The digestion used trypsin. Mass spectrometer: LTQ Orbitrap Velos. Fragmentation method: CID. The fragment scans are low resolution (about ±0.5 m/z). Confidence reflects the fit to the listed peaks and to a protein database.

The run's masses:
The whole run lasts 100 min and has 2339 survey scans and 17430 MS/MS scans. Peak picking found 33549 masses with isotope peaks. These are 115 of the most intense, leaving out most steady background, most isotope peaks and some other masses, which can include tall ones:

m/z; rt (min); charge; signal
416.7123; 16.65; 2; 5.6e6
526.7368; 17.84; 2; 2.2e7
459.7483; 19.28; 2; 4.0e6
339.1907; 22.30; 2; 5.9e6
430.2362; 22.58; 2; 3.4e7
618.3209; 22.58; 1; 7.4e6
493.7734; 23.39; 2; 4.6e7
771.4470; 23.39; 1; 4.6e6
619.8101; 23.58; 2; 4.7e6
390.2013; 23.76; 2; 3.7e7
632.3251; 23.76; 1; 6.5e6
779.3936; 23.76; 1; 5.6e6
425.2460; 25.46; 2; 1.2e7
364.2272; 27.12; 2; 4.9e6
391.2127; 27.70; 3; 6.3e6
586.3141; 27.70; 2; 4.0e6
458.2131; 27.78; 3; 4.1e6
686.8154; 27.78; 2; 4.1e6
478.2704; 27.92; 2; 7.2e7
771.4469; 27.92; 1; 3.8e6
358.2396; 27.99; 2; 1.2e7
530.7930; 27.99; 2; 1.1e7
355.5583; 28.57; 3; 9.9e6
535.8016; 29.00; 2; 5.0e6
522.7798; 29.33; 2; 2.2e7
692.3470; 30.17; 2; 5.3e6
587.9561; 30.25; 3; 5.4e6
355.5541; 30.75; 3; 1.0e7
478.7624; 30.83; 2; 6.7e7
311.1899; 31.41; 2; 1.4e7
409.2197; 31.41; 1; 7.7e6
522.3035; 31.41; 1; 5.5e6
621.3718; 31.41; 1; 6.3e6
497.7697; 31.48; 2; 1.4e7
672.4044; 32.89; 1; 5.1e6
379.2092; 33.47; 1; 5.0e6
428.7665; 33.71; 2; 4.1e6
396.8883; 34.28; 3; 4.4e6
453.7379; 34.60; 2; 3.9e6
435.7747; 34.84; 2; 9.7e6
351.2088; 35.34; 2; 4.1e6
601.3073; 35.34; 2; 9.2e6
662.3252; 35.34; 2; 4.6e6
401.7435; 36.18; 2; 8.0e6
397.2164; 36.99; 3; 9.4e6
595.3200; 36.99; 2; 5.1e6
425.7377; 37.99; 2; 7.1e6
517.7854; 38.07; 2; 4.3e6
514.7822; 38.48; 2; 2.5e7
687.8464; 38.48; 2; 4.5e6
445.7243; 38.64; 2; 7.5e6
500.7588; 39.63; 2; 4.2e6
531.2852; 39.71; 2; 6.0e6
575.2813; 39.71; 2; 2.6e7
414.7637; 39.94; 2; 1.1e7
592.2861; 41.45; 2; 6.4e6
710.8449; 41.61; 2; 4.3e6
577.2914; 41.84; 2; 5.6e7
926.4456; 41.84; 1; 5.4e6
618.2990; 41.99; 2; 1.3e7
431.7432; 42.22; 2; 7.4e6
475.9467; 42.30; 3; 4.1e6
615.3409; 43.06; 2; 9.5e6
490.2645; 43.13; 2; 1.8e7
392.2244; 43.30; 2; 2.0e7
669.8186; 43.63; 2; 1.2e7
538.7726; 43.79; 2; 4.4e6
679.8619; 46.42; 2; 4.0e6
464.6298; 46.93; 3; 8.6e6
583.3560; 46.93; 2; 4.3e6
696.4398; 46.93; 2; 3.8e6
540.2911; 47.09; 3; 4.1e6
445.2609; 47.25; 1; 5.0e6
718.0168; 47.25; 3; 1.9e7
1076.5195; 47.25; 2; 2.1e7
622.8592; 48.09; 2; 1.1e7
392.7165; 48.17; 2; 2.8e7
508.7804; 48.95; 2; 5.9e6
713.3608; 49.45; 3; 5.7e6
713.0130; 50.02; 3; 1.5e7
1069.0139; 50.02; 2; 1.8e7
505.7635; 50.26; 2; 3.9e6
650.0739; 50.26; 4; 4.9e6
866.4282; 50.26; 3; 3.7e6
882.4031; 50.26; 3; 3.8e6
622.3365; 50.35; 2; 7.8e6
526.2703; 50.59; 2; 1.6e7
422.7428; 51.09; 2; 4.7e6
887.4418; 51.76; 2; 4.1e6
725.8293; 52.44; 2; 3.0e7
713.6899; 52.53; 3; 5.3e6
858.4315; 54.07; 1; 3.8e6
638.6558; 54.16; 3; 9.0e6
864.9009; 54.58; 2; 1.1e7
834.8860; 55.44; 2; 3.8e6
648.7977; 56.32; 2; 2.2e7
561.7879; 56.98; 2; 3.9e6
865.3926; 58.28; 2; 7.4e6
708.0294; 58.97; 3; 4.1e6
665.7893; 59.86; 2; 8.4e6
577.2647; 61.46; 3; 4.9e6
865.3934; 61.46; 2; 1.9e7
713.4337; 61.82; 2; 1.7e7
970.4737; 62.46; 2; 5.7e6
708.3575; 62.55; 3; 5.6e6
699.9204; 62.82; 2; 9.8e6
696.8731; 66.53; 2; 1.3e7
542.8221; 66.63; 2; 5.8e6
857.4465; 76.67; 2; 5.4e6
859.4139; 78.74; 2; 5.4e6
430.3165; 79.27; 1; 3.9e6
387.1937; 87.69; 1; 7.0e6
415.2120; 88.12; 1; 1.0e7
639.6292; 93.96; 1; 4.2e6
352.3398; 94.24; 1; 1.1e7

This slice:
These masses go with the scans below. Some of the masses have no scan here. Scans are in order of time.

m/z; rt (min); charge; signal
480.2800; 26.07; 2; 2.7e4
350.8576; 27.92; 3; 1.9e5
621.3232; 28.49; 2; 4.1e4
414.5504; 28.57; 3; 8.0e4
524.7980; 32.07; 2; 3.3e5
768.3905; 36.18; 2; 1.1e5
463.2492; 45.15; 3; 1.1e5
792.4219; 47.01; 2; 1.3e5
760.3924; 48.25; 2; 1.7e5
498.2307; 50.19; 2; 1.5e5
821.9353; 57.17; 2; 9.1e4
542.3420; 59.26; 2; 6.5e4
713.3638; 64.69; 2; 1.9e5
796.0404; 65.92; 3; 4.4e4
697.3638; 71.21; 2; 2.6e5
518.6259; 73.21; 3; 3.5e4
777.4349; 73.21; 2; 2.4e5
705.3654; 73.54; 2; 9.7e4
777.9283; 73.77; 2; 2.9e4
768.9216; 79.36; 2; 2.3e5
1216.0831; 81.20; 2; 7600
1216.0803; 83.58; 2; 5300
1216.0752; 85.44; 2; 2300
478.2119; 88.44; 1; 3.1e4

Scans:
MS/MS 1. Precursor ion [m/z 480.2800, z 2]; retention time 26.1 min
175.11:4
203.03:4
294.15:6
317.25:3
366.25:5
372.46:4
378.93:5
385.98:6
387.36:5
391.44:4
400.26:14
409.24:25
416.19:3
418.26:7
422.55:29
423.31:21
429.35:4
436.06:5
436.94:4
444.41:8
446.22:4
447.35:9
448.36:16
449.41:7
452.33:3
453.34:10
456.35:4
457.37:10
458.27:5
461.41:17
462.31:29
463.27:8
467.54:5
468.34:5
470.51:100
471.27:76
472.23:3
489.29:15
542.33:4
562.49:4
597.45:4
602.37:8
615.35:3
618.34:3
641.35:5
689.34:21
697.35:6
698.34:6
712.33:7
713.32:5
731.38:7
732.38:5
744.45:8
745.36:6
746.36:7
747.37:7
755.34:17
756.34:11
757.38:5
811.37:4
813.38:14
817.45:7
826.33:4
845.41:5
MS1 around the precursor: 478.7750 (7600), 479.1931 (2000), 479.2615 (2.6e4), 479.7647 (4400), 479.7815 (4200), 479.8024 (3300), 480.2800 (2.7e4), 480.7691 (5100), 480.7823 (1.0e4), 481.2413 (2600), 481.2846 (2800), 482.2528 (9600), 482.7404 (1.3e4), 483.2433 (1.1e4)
Identified fragments: 317.25 [y3 +GIK] | 418.26 [y4 +T] | 489.29 [y5 +A] | 602.37 [y6 +L] | 689.34 [y7 +S] | 817.45 [y8 +Q] | 409.24 [y8^2+] | 542.33 [b6] | 813.38 [b9 +TGI] | 615.35 [a7] | 400.26 [y4-H2O or y8-H2O^2+]
Interpretation: AAQSLATGIK (secure, 99%)

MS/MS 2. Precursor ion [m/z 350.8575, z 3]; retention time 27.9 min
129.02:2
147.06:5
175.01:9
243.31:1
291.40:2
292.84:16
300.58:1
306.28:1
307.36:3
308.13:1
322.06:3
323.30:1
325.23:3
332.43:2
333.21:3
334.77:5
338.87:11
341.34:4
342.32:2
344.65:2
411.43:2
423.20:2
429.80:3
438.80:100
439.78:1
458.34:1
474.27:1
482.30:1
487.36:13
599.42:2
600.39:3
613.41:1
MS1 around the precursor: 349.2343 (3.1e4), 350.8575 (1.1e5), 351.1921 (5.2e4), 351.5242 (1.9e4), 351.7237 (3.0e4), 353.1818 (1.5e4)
Identified fragments: 423.20 [y3 +TFR] | 292.84 [y7^3+] | 147.06 [a2] | 175.01 [y1 or b2] | 438.80 [y7^2+ or b8^2+]
Interpretation: SSPDKLTFR (secure, 99%)

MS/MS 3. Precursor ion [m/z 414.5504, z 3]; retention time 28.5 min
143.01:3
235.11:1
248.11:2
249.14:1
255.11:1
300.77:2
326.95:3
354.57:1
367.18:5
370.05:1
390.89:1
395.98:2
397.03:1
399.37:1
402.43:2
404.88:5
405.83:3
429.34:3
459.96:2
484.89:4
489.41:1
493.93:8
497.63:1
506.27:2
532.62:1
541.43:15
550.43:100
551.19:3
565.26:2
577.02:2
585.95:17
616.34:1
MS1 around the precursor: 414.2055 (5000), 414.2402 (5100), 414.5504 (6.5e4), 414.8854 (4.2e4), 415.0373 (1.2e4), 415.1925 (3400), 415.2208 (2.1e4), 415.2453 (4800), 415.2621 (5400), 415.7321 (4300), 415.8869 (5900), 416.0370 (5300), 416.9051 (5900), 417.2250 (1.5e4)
Identified fragments: 506.27 [y4] | 429.34 [y7^2+ +HTL] | 493.93 [y8^2+ +E] | 550.43 [y9^2+ +L] | 585.95 [y10^2+ +A] | 143.01 [b2 +AA] | 484.89 [y8-H2O^2+] | 541.43 [y9-H2O^2+]
Interpretation: AALEHTLEETK (secure, 99%)

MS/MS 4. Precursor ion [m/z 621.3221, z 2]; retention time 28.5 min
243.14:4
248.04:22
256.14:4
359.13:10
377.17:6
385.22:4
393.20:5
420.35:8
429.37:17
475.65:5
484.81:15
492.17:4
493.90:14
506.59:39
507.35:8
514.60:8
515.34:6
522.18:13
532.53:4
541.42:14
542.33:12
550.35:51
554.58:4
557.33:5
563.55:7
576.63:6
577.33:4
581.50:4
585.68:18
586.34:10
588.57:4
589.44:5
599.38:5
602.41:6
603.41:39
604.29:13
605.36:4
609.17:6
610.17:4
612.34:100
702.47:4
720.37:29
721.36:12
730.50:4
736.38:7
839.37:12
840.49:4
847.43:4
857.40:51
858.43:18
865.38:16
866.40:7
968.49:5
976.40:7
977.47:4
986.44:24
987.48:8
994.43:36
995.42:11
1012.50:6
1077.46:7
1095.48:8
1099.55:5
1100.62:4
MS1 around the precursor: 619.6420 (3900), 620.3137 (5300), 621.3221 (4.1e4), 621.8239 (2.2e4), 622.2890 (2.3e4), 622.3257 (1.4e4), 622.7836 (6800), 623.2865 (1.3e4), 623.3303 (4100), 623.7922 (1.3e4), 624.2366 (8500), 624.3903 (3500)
The same neutral mass as scan 3, at another charge and at about the same time. The peaks in common include scan 3's y7^2+, y8^2+, y9^2+ and y10^2+.
Identified fragments: 248.04 [y2 +TK] | 377.17 [y3 +E] | 720.37 [y6 +TLE] | 857.40 [y7 +H] | 429.37 [y7^2+] | 986.44 [y8 +E] | 493.90 [y8^2+] | 1099.55 [y9 +L] | 550.35 [y9^2+] | 585.68 [y10^2+ +A] | 256.14 [b3 +AAL] | 385.22 [b4 +E] | 522.18 [b5 +H] | 736.38 [b7 +TL] | 865.38 [b8 +E] | 994.43 [b9 +E] | 1095.48 [b10 +T] | 359.13 [y3-H2O] | 839.37 [y7-H2O] | 420.35 [y7-H2O^2+] | 968.49 [y8-H2O] | 484.81 [y8-H2O^2+] | 541.42 [y9-H2O^2+] | 847.43 [b8-H2O] | 976.40 [b9-H2O] | 1077.46 [b10-H2O] | 612.34 [parent-H2O^2+] | 721.36 [y6 M+1] | 840.49 [y7-H2O M+1] | 858.43 [y7 M+1] | 866.40 [b8 M+1] | 977.47 [b9-H2O M+1] | 987.48 [y8 M+1] | 995.42 [b9 M+1] | 1100.62 [y9 M+1]
Interpretation: AALEHTLEETK (secure, 99%)

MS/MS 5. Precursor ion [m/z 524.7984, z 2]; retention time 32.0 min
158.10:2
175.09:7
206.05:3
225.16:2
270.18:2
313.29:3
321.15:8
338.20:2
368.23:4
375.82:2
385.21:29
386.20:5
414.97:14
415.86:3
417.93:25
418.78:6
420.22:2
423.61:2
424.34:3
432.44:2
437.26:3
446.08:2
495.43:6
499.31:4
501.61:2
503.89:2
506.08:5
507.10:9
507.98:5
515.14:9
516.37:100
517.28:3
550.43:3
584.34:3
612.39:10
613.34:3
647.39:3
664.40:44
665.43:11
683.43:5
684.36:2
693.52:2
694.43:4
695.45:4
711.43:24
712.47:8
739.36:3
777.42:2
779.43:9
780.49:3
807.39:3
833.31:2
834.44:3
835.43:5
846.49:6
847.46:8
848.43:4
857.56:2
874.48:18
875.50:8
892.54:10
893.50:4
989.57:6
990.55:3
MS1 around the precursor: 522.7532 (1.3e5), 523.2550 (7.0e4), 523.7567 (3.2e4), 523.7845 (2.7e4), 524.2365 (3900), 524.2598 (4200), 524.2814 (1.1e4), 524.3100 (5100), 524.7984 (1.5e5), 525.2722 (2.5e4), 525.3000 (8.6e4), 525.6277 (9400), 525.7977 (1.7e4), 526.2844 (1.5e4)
Identified fragments: 175.09 [y1 +R] | 338.20 [y2 +Y] | 437.26 [y3 +V] | 550.43 [y4 +I] | 664.40 [y5 +N] | 779.43 [y6 +D] | 892.54 [y7 +L] | 270.18 [b2 +RL] | 385.21 [b3 +D] | 499.31 [b4 +N] | 612.39 [b5 +I] | 711.43 [b6 +V] | 874.48 [b7 +Y] | 158.10 [y1-NH3] | 321.15 [y2-NH3] | 420.22 [y3-NH3] | 647.39 [y5-NH3] | 368.23 [b3-NH3] | 694.43 [b6-NH3] | 857.56 [b7-NH3] | 584.34 [a5] | 683.43 [a6] | 846.49 [a7] | 386.20 [b3 M+1] | 613.34 [b5 M+1] | 665.43 [y5 M+1] | 712.47 [b6 M+1] | 780.49 [y6 M+1] | 893.50 [y7 M+1]
Interpretation: RLDNIVYR (secure, 99%)

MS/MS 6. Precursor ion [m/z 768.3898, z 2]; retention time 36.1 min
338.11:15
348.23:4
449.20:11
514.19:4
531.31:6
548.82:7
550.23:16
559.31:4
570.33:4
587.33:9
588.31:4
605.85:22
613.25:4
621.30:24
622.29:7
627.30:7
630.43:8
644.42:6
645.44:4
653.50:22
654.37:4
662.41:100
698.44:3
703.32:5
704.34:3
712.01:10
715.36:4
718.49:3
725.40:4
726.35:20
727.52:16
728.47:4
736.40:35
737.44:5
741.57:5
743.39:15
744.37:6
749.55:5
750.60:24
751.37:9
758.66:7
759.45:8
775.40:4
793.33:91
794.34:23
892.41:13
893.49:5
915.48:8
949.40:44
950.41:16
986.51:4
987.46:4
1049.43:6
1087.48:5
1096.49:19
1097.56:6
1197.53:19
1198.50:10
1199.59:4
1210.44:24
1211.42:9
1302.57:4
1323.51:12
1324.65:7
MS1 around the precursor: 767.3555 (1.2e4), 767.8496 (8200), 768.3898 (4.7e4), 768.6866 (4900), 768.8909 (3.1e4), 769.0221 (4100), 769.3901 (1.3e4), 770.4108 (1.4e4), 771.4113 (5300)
Identified fragments: 348.23 [y3 +NSK] | 449.20 [y4 +T] | 550.23 [y5 +T] | 621.30 [y6 +A] | 736.40 [y7 +D] | 793.33 [y8 +G] | 892.41 [y9 +V] | 949.40 [y10 +G] | 1096.49 [y11 +M[Oxidation]] | 548.82 [y11^2+] | 1210.44 [y12 +N] | 605.85 [y12^2+] | 1323.51 [y13 +L] | 662.41 [y13^2+] | 712.01 [y14^2+ +V] | 587.33 [b5] | 644.42 [b6 +G] | 743.39 [b7 +V] | 915.48 [b9 +GD] | 986.51 [b10 +A] | 1087.48 [b11 +T] | 1302.57 [b13 +TN] | 775.40 [y8-H2O] | 653.50 [y13-H2O^2+] | 570.33 [b5-NH3] | 627.30 [b6-NH3] | 725.40 [b7-H2O] | 726.35 [b7-NH3] | 559.31 [a5] | 715.36 [a7] | 759.45 [parent-H2O^2+] | 588.31 [b5 M+1] | 622.29 [y6 M+1] | 737.44 [y7 M+1] | 744.37 [b7 M+1] | 794.34 [y8 M+1] | 893.49 [y9 M+1] | 950.41 [y10 M+1] | 1097.56 [y11 M+1] | 1211.42 [y12 M+1] | 1324.65 [y13 M+1]
Interpretation: IVLNM[Oxidation]GVGDATTNSK (secure, 99%)

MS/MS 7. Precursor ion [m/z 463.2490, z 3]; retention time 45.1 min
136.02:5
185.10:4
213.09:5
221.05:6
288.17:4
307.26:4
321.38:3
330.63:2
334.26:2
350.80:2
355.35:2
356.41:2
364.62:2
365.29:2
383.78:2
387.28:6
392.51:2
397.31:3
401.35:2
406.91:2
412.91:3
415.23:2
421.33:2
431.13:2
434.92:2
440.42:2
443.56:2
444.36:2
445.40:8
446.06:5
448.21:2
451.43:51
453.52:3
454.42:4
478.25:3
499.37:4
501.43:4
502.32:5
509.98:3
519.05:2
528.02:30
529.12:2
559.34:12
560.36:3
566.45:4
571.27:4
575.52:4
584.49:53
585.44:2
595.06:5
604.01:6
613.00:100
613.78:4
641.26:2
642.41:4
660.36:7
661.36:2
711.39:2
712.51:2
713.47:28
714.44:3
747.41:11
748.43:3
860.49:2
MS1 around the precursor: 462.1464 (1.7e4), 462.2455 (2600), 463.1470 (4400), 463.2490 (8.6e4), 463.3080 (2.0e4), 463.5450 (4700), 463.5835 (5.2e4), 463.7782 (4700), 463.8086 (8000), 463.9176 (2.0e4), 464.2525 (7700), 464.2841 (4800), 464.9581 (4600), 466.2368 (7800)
Identified fragments: 288.17 [y2 +LR] | 387.28 [y3 +V] | 502.32 [y4 +D] | 559.34 [y5 +G] | 660.36 [y6 +T] | 747.41 [y7 +S] | 860.49 [y8 +I] | 499.37 [y9^2+ +H] | 528.02 [y10^2+ +G] | 584.49 [y11^2+ +L] | 613.00 [y12^2+ +G] | 221.05 [b2 +YG] | 641.26 [b6] | 501.43 [b10^2+] | 560.36 [y5 M+1] | 661.36 [y6 M+1] | 748.43 [y7 M+1]
Interpretation: YGLGHISTGDVLR (secure, 99%)

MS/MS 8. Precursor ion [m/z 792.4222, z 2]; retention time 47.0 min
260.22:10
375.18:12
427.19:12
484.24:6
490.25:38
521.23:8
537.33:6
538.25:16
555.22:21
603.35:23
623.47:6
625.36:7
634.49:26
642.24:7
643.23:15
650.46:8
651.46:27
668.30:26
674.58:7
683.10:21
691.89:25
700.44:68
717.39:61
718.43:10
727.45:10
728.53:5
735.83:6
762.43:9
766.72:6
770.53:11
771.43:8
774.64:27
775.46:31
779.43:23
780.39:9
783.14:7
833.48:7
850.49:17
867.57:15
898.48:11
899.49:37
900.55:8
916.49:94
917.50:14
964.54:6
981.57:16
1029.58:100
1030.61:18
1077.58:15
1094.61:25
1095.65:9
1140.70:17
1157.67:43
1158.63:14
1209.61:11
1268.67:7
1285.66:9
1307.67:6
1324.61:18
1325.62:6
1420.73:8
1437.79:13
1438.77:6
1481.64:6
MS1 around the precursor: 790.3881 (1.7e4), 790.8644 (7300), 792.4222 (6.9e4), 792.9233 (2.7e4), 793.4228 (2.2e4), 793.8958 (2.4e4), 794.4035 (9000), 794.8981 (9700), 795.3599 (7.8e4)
Identified fragments: 260.22 [y2 +LK] | 375.18 [y3 +D] | 490.25 [y4 +D] | 603.35 [y5 +I] | 717.39 [y6 +N] | 916.49 [y8 +QA] | 1029.58 [y9 +L] | 1157.67 [y10 +Q] | 1285.66 [y11 +Q] | 700.44 [y12^2+ +N] | 735.83 [y13^2+ +A] | 427.19 [b4] | 555.22 [b5 +Q] | 668.30 [b6 +L] | 867.57 [b8 +QA] | 981.57 [b9 +N] | 1094.61 [b10 +I] | 1209.61 [b11 +D] | 1324.61 [b12 +D] | 1437.79 [b13 +L] | 898.48 [y8-H2O] | 899.49 [y8-NH3] | 1268.67 [y11-NH3] | 634.49 [y11-H2O^2+] | 537.33 [b5-H2O] | 538.25 [b5-NH3] | 650.46 [b6-H2O] | 651.46 [b6-NH3] | 779.43 [b7-NH3] | 850.49 [b8-NH3] | 964.54 [b9-NH3] | 1077.58 [b10-NH3] | 1307.67 [b12-NH3] | 1420.73 [b13-NH3] | 718.43 [y6 M+1] | 780.39 [b7-NH3 M+1] | 900.55 [y8-NH3 M+1] | 917.50 [y8 M+1] | 1030.61 [y9 M+1] | 1095.65 [b10 M+1] | 1158.63 [y10 M+1] | 1325.62 [b12 M+1] | 1438.77 [b13 M+1]
Interpretation: LANQQLQANIDDLK (secure, 99%)

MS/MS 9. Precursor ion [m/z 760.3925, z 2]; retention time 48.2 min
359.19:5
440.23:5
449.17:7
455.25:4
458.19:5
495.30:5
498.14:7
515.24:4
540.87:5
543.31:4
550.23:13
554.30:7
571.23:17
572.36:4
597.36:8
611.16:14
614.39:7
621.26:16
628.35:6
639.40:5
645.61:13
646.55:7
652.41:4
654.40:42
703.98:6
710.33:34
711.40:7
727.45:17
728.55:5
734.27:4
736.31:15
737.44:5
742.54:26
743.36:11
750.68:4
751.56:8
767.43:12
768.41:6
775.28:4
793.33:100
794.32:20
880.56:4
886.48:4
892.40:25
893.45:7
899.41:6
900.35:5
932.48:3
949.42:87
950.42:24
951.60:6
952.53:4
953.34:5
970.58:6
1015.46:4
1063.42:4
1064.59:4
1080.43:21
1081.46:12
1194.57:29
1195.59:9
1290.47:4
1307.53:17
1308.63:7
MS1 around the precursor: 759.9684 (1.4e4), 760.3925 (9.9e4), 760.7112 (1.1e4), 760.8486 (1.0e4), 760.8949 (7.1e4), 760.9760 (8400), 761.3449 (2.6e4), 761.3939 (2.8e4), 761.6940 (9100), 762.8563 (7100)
Relative to scan 6, the neutral mass is about 15.99 Da lighter. Shared peaks include scan 6's y4, y5, y6, y7, y8, y9 and y10. Shifted by that mass: that scan's b5 to 571.23, b6 to 628.35, b7 to 727.45, b9 to 899.41, b10 to 970.58.
Identified fragments: 449.17 [y4] | 550.23 [y5 +T] | 621.26 [y6 +A] | 736.31 [y7 +D] | 793.33 [y8 +G] | 892.40 [y9 +V] | 949.42 [y10 +G] | 1080.43 [y11 +M] | 540.87 [y11^2+] | 1194.57 [y12 +N] | 1307.53 [y13 +L] | 654.40 [y13^2+] | 703.98 [y14^2+ +V] | 440.23 [b4] | 571.23 [b5 +M] | 628.35 [b6 +G] | 727.45 [b7 +V] | 899.41 [b9 +GD] | 970.58 [b10 +A] | 775.28 [y8-H2O] | 932.48 [y10-NH3] | 1063.42 [y11-NH3] | 1290.47 [y13-NH3] | 554.30 [b5-NH3] | 611.16 [b6-NH3] | 710.33 [b7-NH3] | 767.43 [b8-NH3] | 953.34 [b10-NH3] | 543.31 [a5] | 751.56 [parent-H2O^2+] | 572.36 [b5 M+1] | 711.40 [b7-NH3 M+1] | 728.55 [b7 M+1] | 737.44 [y7 M+1] | 768.41 [b8-NH3 M+1] | 794.32 [y8 M+1] | 893.45 [y9 M+1] | 950.42 [y10 M+1] | 1081.46 [y11 M+1] | 1195.59 [y12 M+1] | 1308.63 [y13 M+1]
Interpretation: IVLNMGVGDATTNSK (secure, 99%)

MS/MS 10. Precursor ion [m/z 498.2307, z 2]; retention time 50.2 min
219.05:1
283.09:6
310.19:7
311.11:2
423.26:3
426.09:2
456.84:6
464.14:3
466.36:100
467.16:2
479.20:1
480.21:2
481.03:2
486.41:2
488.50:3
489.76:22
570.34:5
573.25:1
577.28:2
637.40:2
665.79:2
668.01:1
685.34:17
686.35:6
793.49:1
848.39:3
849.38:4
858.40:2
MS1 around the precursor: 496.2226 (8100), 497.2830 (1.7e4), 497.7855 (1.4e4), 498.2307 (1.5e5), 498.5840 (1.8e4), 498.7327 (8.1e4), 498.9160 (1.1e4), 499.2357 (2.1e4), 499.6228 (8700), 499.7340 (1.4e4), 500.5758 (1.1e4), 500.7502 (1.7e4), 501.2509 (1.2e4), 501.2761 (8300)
Identified fragments: 310.19 [y2 +YK] | 423.26 [y3 +L] | 570.34 [y4 +F] | 685.34 [y5 +D] | 848.39 [y6 +Y] | 311.11 [b2 +M[Oxidation]Y] | 426.09 [b3 +D] | 573.25 [b4 +F] | 849.38 [b6 +LY] | 283.09 [a2]
Interpretation: M[Oxidation]YDFLYK (secure, 99%)

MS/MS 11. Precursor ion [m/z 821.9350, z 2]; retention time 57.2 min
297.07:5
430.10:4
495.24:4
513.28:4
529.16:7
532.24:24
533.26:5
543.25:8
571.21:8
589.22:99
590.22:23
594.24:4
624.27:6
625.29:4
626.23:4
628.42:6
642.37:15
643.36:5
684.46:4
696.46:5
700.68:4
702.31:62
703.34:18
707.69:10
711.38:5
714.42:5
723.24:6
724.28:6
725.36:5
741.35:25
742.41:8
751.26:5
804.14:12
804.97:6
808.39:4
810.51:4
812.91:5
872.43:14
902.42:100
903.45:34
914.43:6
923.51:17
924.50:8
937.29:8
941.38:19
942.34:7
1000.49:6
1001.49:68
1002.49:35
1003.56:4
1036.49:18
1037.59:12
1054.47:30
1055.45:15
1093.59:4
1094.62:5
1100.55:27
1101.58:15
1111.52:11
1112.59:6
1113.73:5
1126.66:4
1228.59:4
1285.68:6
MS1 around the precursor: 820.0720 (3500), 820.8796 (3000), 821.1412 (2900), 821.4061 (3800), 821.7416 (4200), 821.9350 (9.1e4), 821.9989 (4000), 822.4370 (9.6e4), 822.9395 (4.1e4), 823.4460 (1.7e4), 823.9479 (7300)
Identified fragments: 532.24 [y6] | 589.22 [y7 +G] | 702.31 [y8 +I] | 902.42 [y10 +SI] | 1001.49 [y11 +V] | 1100.55 [y12 +V] | 1228.59 [y13 +Q] | 1285.68 [y14 +G] | 707.69 [y15^2+ +E] | 543.25 [b5] | 642.37 [b6 +V] | 741.35 [b7 +V] | 941.38 [b9 +SI] | 1054.47 [b10 +I] | 1111.52 [b11 +G] | 571.21 [y7-H2O] | 624.27 [b6-H2O] | 723.24 [b7-H2O] | 923.51 [b9-H2O] | 1036.49 [b10-H2O] | 1093.59 [b11-H2O] | 1094.62 [b11-NH3] | 812.91 [parent-H2O^2+] | 533.26 [y6 M+1] | 590.22 [y7 M+1] | 703.34 [y8 M+1] | 742.41 [b7 M+1] | 903.45 [y10 M+1] | 942.34 [b9 M+1] | 1002.49 [y11 M+1] | 1037.59 [b10-H2O M+1] | 1055.45 [b10 M+1] | 1101.58 [y12 M+1] | 1112.59 [b11 M+1]
Interpretation: IDEGQVVSIIGPSGSGK (secure, 99%)

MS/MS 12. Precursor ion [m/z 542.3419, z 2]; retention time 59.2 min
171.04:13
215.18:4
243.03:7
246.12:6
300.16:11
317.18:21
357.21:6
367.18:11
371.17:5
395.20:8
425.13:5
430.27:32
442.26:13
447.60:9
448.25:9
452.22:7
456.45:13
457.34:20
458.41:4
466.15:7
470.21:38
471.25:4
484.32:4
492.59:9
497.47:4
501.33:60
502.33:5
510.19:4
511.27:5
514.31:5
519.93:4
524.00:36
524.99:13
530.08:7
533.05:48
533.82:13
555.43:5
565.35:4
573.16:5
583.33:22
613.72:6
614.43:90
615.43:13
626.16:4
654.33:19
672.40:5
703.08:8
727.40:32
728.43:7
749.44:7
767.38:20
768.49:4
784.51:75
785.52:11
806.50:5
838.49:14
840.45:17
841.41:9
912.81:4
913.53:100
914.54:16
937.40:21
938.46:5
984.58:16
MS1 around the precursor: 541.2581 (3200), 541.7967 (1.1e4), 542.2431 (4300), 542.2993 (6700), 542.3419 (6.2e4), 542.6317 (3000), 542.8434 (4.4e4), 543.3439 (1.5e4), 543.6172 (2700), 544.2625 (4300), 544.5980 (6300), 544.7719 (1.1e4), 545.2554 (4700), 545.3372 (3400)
Identified fragments: no ion series assigned
Interpretation: no confident match

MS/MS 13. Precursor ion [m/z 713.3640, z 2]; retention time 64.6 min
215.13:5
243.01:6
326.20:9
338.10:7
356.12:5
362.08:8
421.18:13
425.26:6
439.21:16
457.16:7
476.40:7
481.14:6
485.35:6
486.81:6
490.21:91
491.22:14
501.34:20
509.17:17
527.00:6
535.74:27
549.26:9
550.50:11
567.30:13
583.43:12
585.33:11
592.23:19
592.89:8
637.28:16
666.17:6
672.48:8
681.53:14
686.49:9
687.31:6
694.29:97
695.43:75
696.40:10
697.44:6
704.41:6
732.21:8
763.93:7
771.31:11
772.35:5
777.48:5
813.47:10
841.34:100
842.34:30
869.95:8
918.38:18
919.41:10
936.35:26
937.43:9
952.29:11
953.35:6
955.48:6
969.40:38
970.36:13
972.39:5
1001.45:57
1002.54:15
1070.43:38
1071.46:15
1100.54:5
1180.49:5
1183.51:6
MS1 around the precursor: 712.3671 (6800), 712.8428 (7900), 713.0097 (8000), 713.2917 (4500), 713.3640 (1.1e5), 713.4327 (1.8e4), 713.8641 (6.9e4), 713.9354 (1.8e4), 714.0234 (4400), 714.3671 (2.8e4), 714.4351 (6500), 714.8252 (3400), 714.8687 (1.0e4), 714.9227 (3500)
Identified fragments: 490.21 [y4] | 637.28 [y5 +M[Oxidation]] | 694.29 [y6 +G] | 841.34 [y7 +F] | 421.18 [y7^2+] | 969.40 [y8 +Q] | 485.35 [y8^2+] | 1070.43 [y9 +T] | 535.74 [y9^2+] | 1183.51 [y10 +L] | 592.23 [y10^2+] | 243.01 [b2 +EL] | 356.12 [b3 +L] | 457.16 [b4 +T] | 585.33 [b5 +Q] | 732.21 [b6 +F] | 936.35 [b8 +GM[Oxidation]] | 1180.49 [b10 +PF] | 952.29 [y8-NH3] | 583.43 [y10-H2O^2+] | 338.10 [b3-H2O] | 439.21 [b4-H2O] | 567.30 [b5-H2O] | 771.31 [b7-H2O] | 918.38 [b8-H2O] | 215.13 [a2] | 491.22 [y4 M+1] | 842.34 [y7 M+1] | 937.43 [b8 M+1] | 953.35 [y8-NH3 M+1] | 970.36 [y8 M+1] | 1071.46 [y9 M+1]
Interpretation: ELLTQFGM[Oxidation]PFAR (secure, 99%)

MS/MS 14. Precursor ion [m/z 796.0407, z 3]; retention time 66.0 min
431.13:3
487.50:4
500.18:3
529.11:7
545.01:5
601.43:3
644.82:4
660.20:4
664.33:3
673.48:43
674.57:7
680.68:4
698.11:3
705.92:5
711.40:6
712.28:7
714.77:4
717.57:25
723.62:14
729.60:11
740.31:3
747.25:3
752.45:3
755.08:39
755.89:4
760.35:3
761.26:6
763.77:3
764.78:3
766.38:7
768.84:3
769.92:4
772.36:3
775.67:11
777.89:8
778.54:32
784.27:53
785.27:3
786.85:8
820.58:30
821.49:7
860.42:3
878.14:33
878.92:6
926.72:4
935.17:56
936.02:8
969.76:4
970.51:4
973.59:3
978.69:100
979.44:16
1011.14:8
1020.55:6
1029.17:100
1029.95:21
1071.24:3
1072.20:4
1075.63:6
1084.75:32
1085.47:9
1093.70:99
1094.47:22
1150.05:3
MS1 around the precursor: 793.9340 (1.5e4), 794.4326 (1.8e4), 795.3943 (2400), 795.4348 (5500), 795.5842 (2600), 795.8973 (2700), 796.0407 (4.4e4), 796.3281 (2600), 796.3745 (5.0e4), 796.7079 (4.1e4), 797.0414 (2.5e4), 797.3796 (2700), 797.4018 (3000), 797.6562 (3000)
Identified fragments: 973.59 [y8] | 601.43 [y10^2+ +ID] | 644.82 [y11^2+ +S] | 673.48 [y12^2+ +G] | 755.08 [y13^2+ +Y] | 820.58 [y14^2+ +M] | 878.14 [y15^2+ +D] | 935.17 [y16^2+ +N] | 978.69 [y17^2+ +S] | 1029.17 [y18^2+ +T] | 1093.70 [y19^2+ +E] | 729.60 [y19^3+] | 431.13 [b4] | 747.25 [b7 +SND] | 723.62 [y19-H2O^3+] | 500.18 [b5-H2O]
Interpretation: AEETSNDMYGSIDLVTDKLER (secure, 99%)

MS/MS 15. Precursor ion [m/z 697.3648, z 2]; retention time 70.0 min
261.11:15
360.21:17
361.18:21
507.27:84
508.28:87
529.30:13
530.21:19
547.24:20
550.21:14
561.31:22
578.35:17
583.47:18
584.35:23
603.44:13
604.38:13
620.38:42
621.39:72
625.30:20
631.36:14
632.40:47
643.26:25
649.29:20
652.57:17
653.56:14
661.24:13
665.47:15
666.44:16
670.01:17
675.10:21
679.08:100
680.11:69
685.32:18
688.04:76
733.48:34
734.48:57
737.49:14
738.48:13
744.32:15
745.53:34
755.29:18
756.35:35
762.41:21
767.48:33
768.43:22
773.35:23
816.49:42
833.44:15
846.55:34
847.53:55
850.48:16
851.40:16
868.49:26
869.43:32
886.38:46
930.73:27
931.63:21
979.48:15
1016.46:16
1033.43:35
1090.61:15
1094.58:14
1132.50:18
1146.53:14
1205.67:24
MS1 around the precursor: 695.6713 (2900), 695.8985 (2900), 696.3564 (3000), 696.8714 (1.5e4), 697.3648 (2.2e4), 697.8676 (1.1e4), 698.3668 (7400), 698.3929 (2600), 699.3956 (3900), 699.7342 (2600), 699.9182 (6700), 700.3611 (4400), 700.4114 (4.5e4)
Identified fragments: 361.18 [y3 +VN[Deamidated]K] | 508.28 [y4 +F] | 621.39 [y5 +L] | 734.48 [y6 +L] | 847.53 [y7 +L] | 1090.61 [y9 +NE] | 1205.67 [y10 +D] | 547.24 [b5] | 773.35 [b7 +LL] | 886.38 [b8 +L] | 1033.43 [b9 +F] | 1132.50 [b10 +V] | 530.21 [b5-NH3] | 643.26 [b6-NH3] | 755.29 [b7-H2O] | 756.35 [b7-NH3] | 868.49 [b8-H2O] | 869.43 [b8-NH3] | 1016.46 [b9-NH3] | 603.44 [y10^2+ or y5-H2O] | 688.04 [parent-H2O^2+]
Interpretation: STDNELLLFVN[Deamidated]K (secure, 98%)

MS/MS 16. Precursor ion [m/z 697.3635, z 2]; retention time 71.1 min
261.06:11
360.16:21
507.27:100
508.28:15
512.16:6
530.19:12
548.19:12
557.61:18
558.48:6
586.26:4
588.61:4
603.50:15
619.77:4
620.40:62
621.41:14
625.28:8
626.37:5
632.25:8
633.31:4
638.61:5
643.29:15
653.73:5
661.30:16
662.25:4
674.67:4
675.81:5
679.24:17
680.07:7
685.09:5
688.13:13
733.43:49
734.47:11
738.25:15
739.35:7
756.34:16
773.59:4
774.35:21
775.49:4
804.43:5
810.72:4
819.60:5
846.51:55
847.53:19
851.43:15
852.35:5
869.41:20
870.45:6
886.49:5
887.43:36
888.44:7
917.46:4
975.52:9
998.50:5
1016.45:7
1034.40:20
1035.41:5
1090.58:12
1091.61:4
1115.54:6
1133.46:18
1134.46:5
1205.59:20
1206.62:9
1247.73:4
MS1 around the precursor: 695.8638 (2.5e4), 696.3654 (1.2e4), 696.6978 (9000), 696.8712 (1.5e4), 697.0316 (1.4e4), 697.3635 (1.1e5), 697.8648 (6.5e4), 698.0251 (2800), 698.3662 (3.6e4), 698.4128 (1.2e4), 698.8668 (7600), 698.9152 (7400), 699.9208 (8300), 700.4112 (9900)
Identified fragments: 261.06 [y2 +NK] | 360.16 [y3 +V] | 507.27 [y4 +F] | 620.40 [y5 +L] | 733.43 [y6 +L] | 846.51 [y7 +L] | 975.52 [y8 +E] | 1090.58 [y9 +N[Deamidated]] | 1205.59 [y10 +D] | 603.50 [y10^2+] | 653.73 [y11^2+ +T] | 548.19 [b5] | 661.30 [b6 +L] | 774.35 [b7 +L] | 887.43 [b8 +L] | 1034.40 [b9 +F] | 1133.46 [b10 +V] | 1247.73 [b11 +N] | 530.19 [b5-H2O] | 643.29 [b6-H2O] | 756.34 [b7-H2O] | 869.41 [b8-H2O] | 1016.45 [b9-H2O] | 1115.54 [b10-H2O] | 688.13 [parent-H2O^2+] | 508.28 [y4 M+1] | 621.41 [y5 M+1] | 662.25 [b6 M+1] | 734.47 [y6 M+1] | 775.49 [b7 M+1] | 847.53 [y7 M+1] | 888.44 [b8 M+1] | 1035.41 [b9 M+1] | 1091.61 [y9 M+1] | 1134.46 [b10 M+1] | 1206.62 [y10 M+1]
Interpretation: STDN[Deamidated]ELLLFVNK (secure, 99%)

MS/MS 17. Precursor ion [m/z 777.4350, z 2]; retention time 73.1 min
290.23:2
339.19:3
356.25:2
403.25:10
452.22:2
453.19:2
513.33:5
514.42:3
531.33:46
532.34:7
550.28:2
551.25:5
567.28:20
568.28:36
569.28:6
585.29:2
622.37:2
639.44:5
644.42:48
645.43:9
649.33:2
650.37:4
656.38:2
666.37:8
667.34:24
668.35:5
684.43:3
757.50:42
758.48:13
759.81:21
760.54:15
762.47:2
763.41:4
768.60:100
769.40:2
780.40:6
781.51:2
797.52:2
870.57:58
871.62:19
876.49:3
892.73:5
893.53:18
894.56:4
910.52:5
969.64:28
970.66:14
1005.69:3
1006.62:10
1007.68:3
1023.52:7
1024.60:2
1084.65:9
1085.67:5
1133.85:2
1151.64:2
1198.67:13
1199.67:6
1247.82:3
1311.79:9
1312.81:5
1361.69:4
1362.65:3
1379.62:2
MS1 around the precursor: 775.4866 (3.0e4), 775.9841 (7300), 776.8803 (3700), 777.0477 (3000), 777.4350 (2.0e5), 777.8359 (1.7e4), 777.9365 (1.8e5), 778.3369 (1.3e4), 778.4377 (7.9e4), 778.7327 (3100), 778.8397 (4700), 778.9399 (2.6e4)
Identified fragments: 290.23 [y2 +DR] | 403.25 [y3 +L] | 531.33 [y4 +Q] | 644.42 [y5 +L] | 757.50 [y6 +L] | 870.57 [y7 +L] | 969.64 [y8 +V] | 1084.65 [y9 +D] | 1198.67 [y10 +N] | 1311.79 [y11 +L] | 356.25 [b3 +QNL] | 585.29 [b5 +ND] | 684.43 [b6 +V] | 797.52 [b7 +L] | 910.52 [b8 +L] | 1023.52 [b9 +L] | 1151.64 [b10 +Q] | 513.33 [y4-H2O] | 339.19 [b3-NH3] | 452.22 [b4-H2O] | 453.19 [b4-NH3] | 567.28 [b5-H2O] | 568.28 [b5-NH3] | 666.37 [b6-H2O] | 667.34 [b6-NH3] | 780.40 [b7-NH3] | 893.53 [b8-NH3] | 1005.69 [b9-H2O] | 1006.62 [b9-NH3] | 1247.82 [b11-NH3] | 1361.69 [b12-H2O] | 768.60 [parent-H2O^2+] | 532.34 [y4 M+1] | 569.28 [b5-NH3 M+1] | 645.43 [y5 M+1] | 668.35 [b6-NH3 M+1] | 758.48 [y6 M+1] | 781.51 [b7-NH3 M+1] | 871.62 [y7 M+1] | 894.56 [b8-NH3 M+1] | 970.66 [y8 M+1] | 1007.68 [b9-NH3 M+1] | 1024.60 [b9 M+1] | 1085.67 [y9 M+1] | 1199.67 [y10 M+1] | 1312.81 [y11 M+1]
Interpretation: QNLNDVLLLQLDR (secure, 99%)

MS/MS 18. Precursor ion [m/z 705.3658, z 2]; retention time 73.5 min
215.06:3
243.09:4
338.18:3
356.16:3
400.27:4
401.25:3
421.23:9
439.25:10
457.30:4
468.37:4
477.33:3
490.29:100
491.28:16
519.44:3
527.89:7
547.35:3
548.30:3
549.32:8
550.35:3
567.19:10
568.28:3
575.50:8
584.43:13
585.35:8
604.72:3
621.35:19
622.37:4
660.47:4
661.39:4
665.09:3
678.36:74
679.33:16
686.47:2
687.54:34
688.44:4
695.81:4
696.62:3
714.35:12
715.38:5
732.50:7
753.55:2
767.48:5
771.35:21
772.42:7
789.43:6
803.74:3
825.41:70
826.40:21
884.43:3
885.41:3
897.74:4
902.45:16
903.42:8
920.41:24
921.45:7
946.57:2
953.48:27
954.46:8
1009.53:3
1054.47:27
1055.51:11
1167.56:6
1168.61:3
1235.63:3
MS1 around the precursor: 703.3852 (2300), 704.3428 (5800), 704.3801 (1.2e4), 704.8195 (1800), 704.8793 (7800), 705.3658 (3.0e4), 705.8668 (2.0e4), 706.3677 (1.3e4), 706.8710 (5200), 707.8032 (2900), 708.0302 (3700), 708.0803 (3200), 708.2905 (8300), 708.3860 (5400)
Relative to scan 13, the neutral mass is about 16.00 Da lighter. Recurring here: scan 13's b2, b3, b4, b5, b6 and y4. Shifted by that mass: that scan's b8 to 920.41, y5 to 621.35, y6 to 678.36, y7 to 825.41, y8 to 953.48.
Identified fragments: 490.29 [y4] | 621.35 [y5 +M] | 678.36 [y6 +G] | 825.41 [y7 +F] | 953.48 [y8 +Q] | 477.33 [y8^2+] | 1054.47 [y9 +T] | 527.89 [y9^2+] | 1167.56 [y10 +L] | 584.43 [y10^2+] | 243.09 [b2 +EL] | 356.16 [b3 +L] | 457.30 [b4 +T] | 585.35 [b5 +Q] | 732.50 [b6 +F] | 789.43 [b7 +G] | 920.41 [b8 +M] | 1235.63 [b11 +PFA] | 575.50 [y10-H2O^2+] | 338.18 [b3-H2O] | 439.25 [b4-H2O] | 567.19 [b5-H2O] | 714.35 [b6-H2O] | 771.35 [b7-H2O] | 902.45 [b8-H2O] | 215.06 [a2] | 491.28 [y4 M+1] | 622.37 [y5 M+1] | 679.33 [y6 M+1] | 826.40 [y7 M+1] | 921.45 [b8 M+1] | 954.46 [y8 M+1] | 1055.51 [y9 M+1] | 1168.61 [y10 M+1]
Interpretation: ELLTQFGMPFAR (secure, 99%)

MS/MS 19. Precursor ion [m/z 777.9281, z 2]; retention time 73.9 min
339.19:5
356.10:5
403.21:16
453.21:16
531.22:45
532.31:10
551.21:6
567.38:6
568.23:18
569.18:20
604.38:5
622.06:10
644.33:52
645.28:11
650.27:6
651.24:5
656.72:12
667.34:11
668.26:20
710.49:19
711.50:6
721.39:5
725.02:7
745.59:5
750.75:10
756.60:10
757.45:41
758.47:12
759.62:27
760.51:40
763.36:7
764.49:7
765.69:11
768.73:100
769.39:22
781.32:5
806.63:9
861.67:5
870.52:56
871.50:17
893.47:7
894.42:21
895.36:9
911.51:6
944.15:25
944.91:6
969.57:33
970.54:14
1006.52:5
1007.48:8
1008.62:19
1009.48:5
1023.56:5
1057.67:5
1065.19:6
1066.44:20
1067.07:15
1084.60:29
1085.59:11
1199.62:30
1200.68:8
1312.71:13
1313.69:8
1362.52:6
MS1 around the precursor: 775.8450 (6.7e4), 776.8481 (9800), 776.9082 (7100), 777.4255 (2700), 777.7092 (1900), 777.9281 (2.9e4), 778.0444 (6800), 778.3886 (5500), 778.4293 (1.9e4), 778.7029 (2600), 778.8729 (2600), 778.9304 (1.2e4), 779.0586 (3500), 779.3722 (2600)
Against scan 17, the neutral mass is about 0.99 Da heavier. The peaks in common include that scan's b3, y3, y4, y5, y6, y7, y8 and y9.
Identified fragments: 403.21 [y3 +LDR] | 531.22 [y4 +Q] | 644.33 [y5 +L] | 757.45 [y6 +L] | 870.52 [y7 +L] | 969.57 [y8 +V] | 1084.60 [y9 +D] | 1199.62 [y10 +N[Deamidated]] | 1312.71 [y11 +L] | 356.10 [b3 +QNL] | 911.51 [b8] | 339.19 [b3-NH3] | 453.21 [b4-H2O] | 568.23 [b5-H2O] | 569.18 [b5-NH3] | 667.34 [b6-H2O] | 668.26 [b6-NH3] | 781.32 [b7-NH3] | 893.47 [b8-H2O] | 894.42 [b8-NH3] | 1006.52 [b9-H2O] | 1007.48 [b9-NH3] | 768.73 [parent-H2O^2+] | 532.31 [y4 M+1] | 645.28 [y5 M+1] | 758.47 [y6 M+1] | 871.50 [y7 M+1] | 895.36 [b8-NH3 M+1] | 970.54 [y8 M+1] | 1085.59 [y9 M+1] | 1200.68 [y10 M+1] | 1313.69 [y11 M+1]
Interpretation: QNLN[Deamidated]DVLLLQLDR (probable, 95%)

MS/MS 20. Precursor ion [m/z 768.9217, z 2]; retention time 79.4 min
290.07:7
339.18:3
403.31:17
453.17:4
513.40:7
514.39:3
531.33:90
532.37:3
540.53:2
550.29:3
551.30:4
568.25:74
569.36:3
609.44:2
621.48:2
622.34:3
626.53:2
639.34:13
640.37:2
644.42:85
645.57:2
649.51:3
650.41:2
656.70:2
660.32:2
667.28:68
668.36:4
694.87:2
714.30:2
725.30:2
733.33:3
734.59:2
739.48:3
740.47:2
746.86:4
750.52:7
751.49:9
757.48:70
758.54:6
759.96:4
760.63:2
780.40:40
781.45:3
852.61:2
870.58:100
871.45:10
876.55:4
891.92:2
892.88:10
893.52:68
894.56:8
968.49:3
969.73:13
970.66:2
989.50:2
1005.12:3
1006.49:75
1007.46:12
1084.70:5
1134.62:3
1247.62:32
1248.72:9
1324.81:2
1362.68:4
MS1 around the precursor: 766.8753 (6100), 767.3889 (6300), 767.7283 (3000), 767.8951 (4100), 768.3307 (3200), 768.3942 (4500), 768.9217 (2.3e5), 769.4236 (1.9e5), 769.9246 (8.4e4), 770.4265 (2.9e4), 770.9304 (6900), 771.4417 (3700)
Compared with scan 17, the neutral mass is about 17.03 Da lighter. Recurring here: scan 17's y2, y3, y4, y5, y6, y7, y8 and y9. Shifted by that mass: scan 17's b3 to 339.18, b5 to 568.25, b6 to 667.28, b7 to 780.40, b8 to 893.52.
Identified fragments: 290.07 [y2 +DR] | 403.31 [y3 +L] | 531.33 [y4 +Q] | 644.42 [y5 +L] | 757.48 [y6 +L] | 870.58 [y7 +L] | 969.73 [y8 +V] | 1084.70 [y9 +D] | 339.18 [b3 +[Gln->pyro-Glu]-QNL] | 453.17 [b4 +N] | 568.25 [b5 +D] | 667.28 [b6 +V] | 780.40 [b7 +L] | 893.52 [b8 +L] | 1006.49 [b9 +L] | 1134.62 [b10 +Q] | 1247.62 [b11 +L] | 1362.68 [b12 +D] | 513.40 [y4-H2O] | 739.48 [y6-H2O] | 852.61 [y7-H2O] | 550.29 [b5-H2O] | 551.30 [b5-NH3] | 876.55 [b8-NH3] | 989.50 [b9-NH3] | 639.34 [a6] | 759.96 [parent-H2O^2+] | 532.37 [y4 M+1] | 569.36 [b5 M+1] | 645.57 [y5 M+1] | 668.36 [b6 M+1] | 758.54 [y6 M+1] | 781.45 [b7 M+1] | 871.45 [y7 M+1] | 894.56 [b8 M+1] | 970.66 [y8 M+1] | 1007.46 [b9 M+1] | 1248.72 [b11 M+1]
Interpretation: [Gln->pyro-Glu]-QNLNDVLLLQLDR (secure, 99%)

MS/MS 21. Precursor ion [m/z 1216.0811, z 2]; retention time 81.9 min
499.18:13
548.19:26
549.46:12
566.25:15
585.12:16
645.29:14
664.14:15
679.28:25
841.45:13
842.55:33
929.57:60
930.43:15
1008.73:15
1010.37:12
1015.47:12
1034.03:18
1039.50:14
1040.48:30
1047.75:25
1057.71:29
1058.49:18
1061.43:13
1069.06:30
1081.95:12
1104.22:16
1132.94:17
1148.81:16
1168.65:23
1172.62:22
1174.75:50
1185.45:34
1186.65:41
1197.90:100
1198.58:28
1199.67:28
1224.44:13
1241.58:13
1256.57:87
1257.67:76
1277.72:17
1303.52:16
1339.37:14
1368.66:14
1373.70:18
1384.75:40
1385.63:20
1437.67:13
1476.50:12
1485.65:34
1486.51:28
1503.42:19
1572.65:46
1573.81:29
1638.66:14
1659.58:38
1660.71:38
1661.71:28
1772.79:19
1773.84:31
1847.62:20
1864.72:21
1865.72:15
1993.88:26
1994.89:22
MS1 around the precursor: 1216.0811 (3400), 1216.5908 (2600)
Identified fragments: 566.25 [y5] | 679.28 [y6 +L] | 842.55 [y7 +Y] | 929.57 [y8 +S] | 1186.65 [y10 +QQ[Deamidated]] | 1257.67 [y11 +A] | 1773.84 [y16] | 1174.75 [b10] | 1373.70 [b12 +AQ] | 1993.88 [b17] | 1168.65 [y10-H2O] | 1368.66 [y12-NH3] | 1485.65 [b13-NH3] | 1572.65 [b14-NH3] | 930.43 [y8 M+1] | 1486.51 [b13-NH3 M+1] | 1994.89 [b17 M+1]
Interpretation: FESFFLSSTQAQQ[Deamidated]SYLQGFSK (uncertain, 50%); alternatively FESFFLSSTQAQQSYLQGFSK with an M+1 precursor (outside chance, 30%); alternatively FESFFLSSTQAQ[Deamidated]QSYLQGFSK (outside chance, 15%)

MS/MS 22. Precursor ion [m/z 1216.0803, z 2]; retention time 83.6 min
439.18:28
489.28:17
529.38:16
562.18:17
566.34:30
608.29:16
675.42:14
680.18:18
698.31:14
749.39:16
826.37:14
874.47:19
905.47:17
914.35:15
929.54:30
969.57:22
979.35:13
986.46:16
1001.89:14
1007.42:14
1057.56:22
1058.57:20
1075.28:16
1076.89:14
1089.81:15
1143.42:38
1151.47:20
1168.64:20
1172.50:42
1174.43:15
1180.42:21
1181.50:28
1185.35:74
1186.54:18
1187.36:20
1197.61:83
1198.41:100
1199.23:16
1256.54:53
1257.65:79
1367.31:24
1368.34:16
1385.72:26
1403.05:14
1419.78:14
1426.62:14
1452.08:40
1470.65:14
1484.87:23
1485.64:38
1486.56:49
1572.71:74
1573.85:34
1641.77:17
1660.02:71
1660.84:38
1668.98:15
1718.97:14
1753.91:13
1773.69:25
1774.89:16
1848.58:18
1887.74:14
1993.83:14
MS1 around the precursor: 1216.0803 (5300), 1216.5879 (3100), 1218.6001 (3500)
Identified fragments: 566.34 [y5] | 929.54 [y8 +SYL] | 1057.56 [y9 +Q] | 1257.65 [y11 +AQ[Deamidated]] | 1385.72 [y12 +Q] | 1486.56 [y13 +T] | 1660.84 [y15 +SS] | 1993.83 [b17] | 1168.64 [y10-H2O] | 1572.71 [b14-NH3]
Interpretation: FESFFLSSTQAQ[Deamidated]QSYLQGFSK (uncertain, 50%); alternatively FESFFLSSTQAQQ[Deamidated]SYLQGFSK (uncertain, 40%); alternatively FESFFLSSTQ[Deamidated]AQQSYLQGFSK (outside chance, 5%)
The peaks do not settle the modification site.

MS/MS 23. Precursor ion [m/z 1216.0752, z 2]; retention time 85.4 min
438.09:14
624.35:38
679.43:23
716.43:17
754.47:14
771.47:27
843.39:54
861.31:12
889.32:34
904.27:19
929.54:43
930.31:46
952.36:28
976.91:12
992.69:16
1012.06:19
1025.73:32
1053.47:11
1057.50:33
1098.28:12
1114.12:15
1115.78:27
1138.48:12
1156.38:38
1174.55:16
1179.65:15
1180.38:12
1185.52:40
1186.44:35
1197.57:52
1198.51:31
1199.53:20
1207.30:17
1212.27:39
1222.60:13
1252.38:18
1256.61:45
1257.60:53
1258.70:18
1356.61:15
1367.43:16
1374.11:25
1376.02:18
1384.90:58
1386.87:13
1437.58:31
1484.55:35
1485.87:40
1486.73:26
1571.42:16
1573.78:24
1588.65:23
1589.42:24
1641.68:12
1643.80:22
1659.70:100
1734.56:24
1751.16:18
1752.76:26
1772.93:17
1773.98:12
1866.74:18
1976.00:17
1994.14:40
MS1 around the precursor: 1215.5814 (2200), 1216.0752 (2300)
Identified fragments: 438.09 [y4] | 679.43 [y6 +LQ] | 929.54 [y8 +SY] | 1057.50 [y9 +Q] | 1257.60 [y11 +AQ[Deamidated]] | 1573.78 [y14 +STQ] | 771.47 [b6] | 1174.55 [b10] | 1752.76 [b15] | 1994.14 [b17 +LQ] | 1643.80 [y15-NH3] | 1356.61 [b12-H2O] | 1976.00 [b17-H2O] | 1207.30 [parent-H2O^2+] | 1258.70 [y11 M+1]
Interpretation: FESFFLSSTQAQ[Deamidated]QSYLQGFSK (uncertain, 60%); alternatively FESFFLSSTQAQQSYLQGFSK with an M+1 precursor (outside chance, 20%); alternatively FESFFLSSTQAQQ[Deamidated]SYLQGFSK (outside chance, 5%); alternatively none of these (outside chance, 15%)

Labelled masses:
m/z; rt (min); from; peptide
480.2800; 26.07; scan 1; AAQSLATGIK
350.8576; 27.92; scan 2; SSPDKLTFR
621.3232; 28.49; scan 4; AALEHTLEETK
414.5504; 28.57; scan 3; AALEHTLEETK
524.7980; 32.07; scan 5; RLDNIVYR
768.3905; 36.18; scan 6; IVLNM[Oxidation]GVGDATTNSK
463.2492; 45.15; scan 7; YGLGHISTGDVLR
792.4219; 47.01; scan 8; LANQQLQANIDDLK
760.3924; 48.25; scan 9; IVLNMGVGDATTNSK
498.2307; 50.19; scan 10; M[Oxidation]YDFLYK
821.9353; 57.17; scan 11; IDEGQVVSIIGPSGSGK
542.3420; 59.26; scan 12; unlabelled
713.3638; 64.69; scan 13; ELLTQFGM[Oxidation]PFAR
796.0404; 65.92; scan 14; AEETSNDMYGSIDLVTDKLER
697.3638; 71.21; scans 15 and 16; STDN[Deamidated]ELLLFVNK
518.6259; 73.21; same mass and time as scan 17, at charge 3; QNLNDVLLLQLDR
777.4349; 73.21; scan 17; QNLNDVLLLQLDR
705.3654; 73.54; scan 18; ELLTQFGMPFAR
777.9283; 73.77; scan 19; QNLN[Deamidated]DVLLLQLDR
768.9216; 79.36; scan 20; [Gln->pyro-Glu]-QNLNDVLLLQLDR
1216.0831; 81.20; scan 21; FESFFLSSTQAQQ[Deamidated]SYLQGFSK (modification uncertain)
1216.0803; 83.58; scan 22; FESFFLSSTQAQ[Deamidated]QSYLQGFSK (site uncertain)
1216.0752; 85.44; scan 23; FESFFLSSTQAQ[Deamidated]QSYLQGFSK (modification uncertain)
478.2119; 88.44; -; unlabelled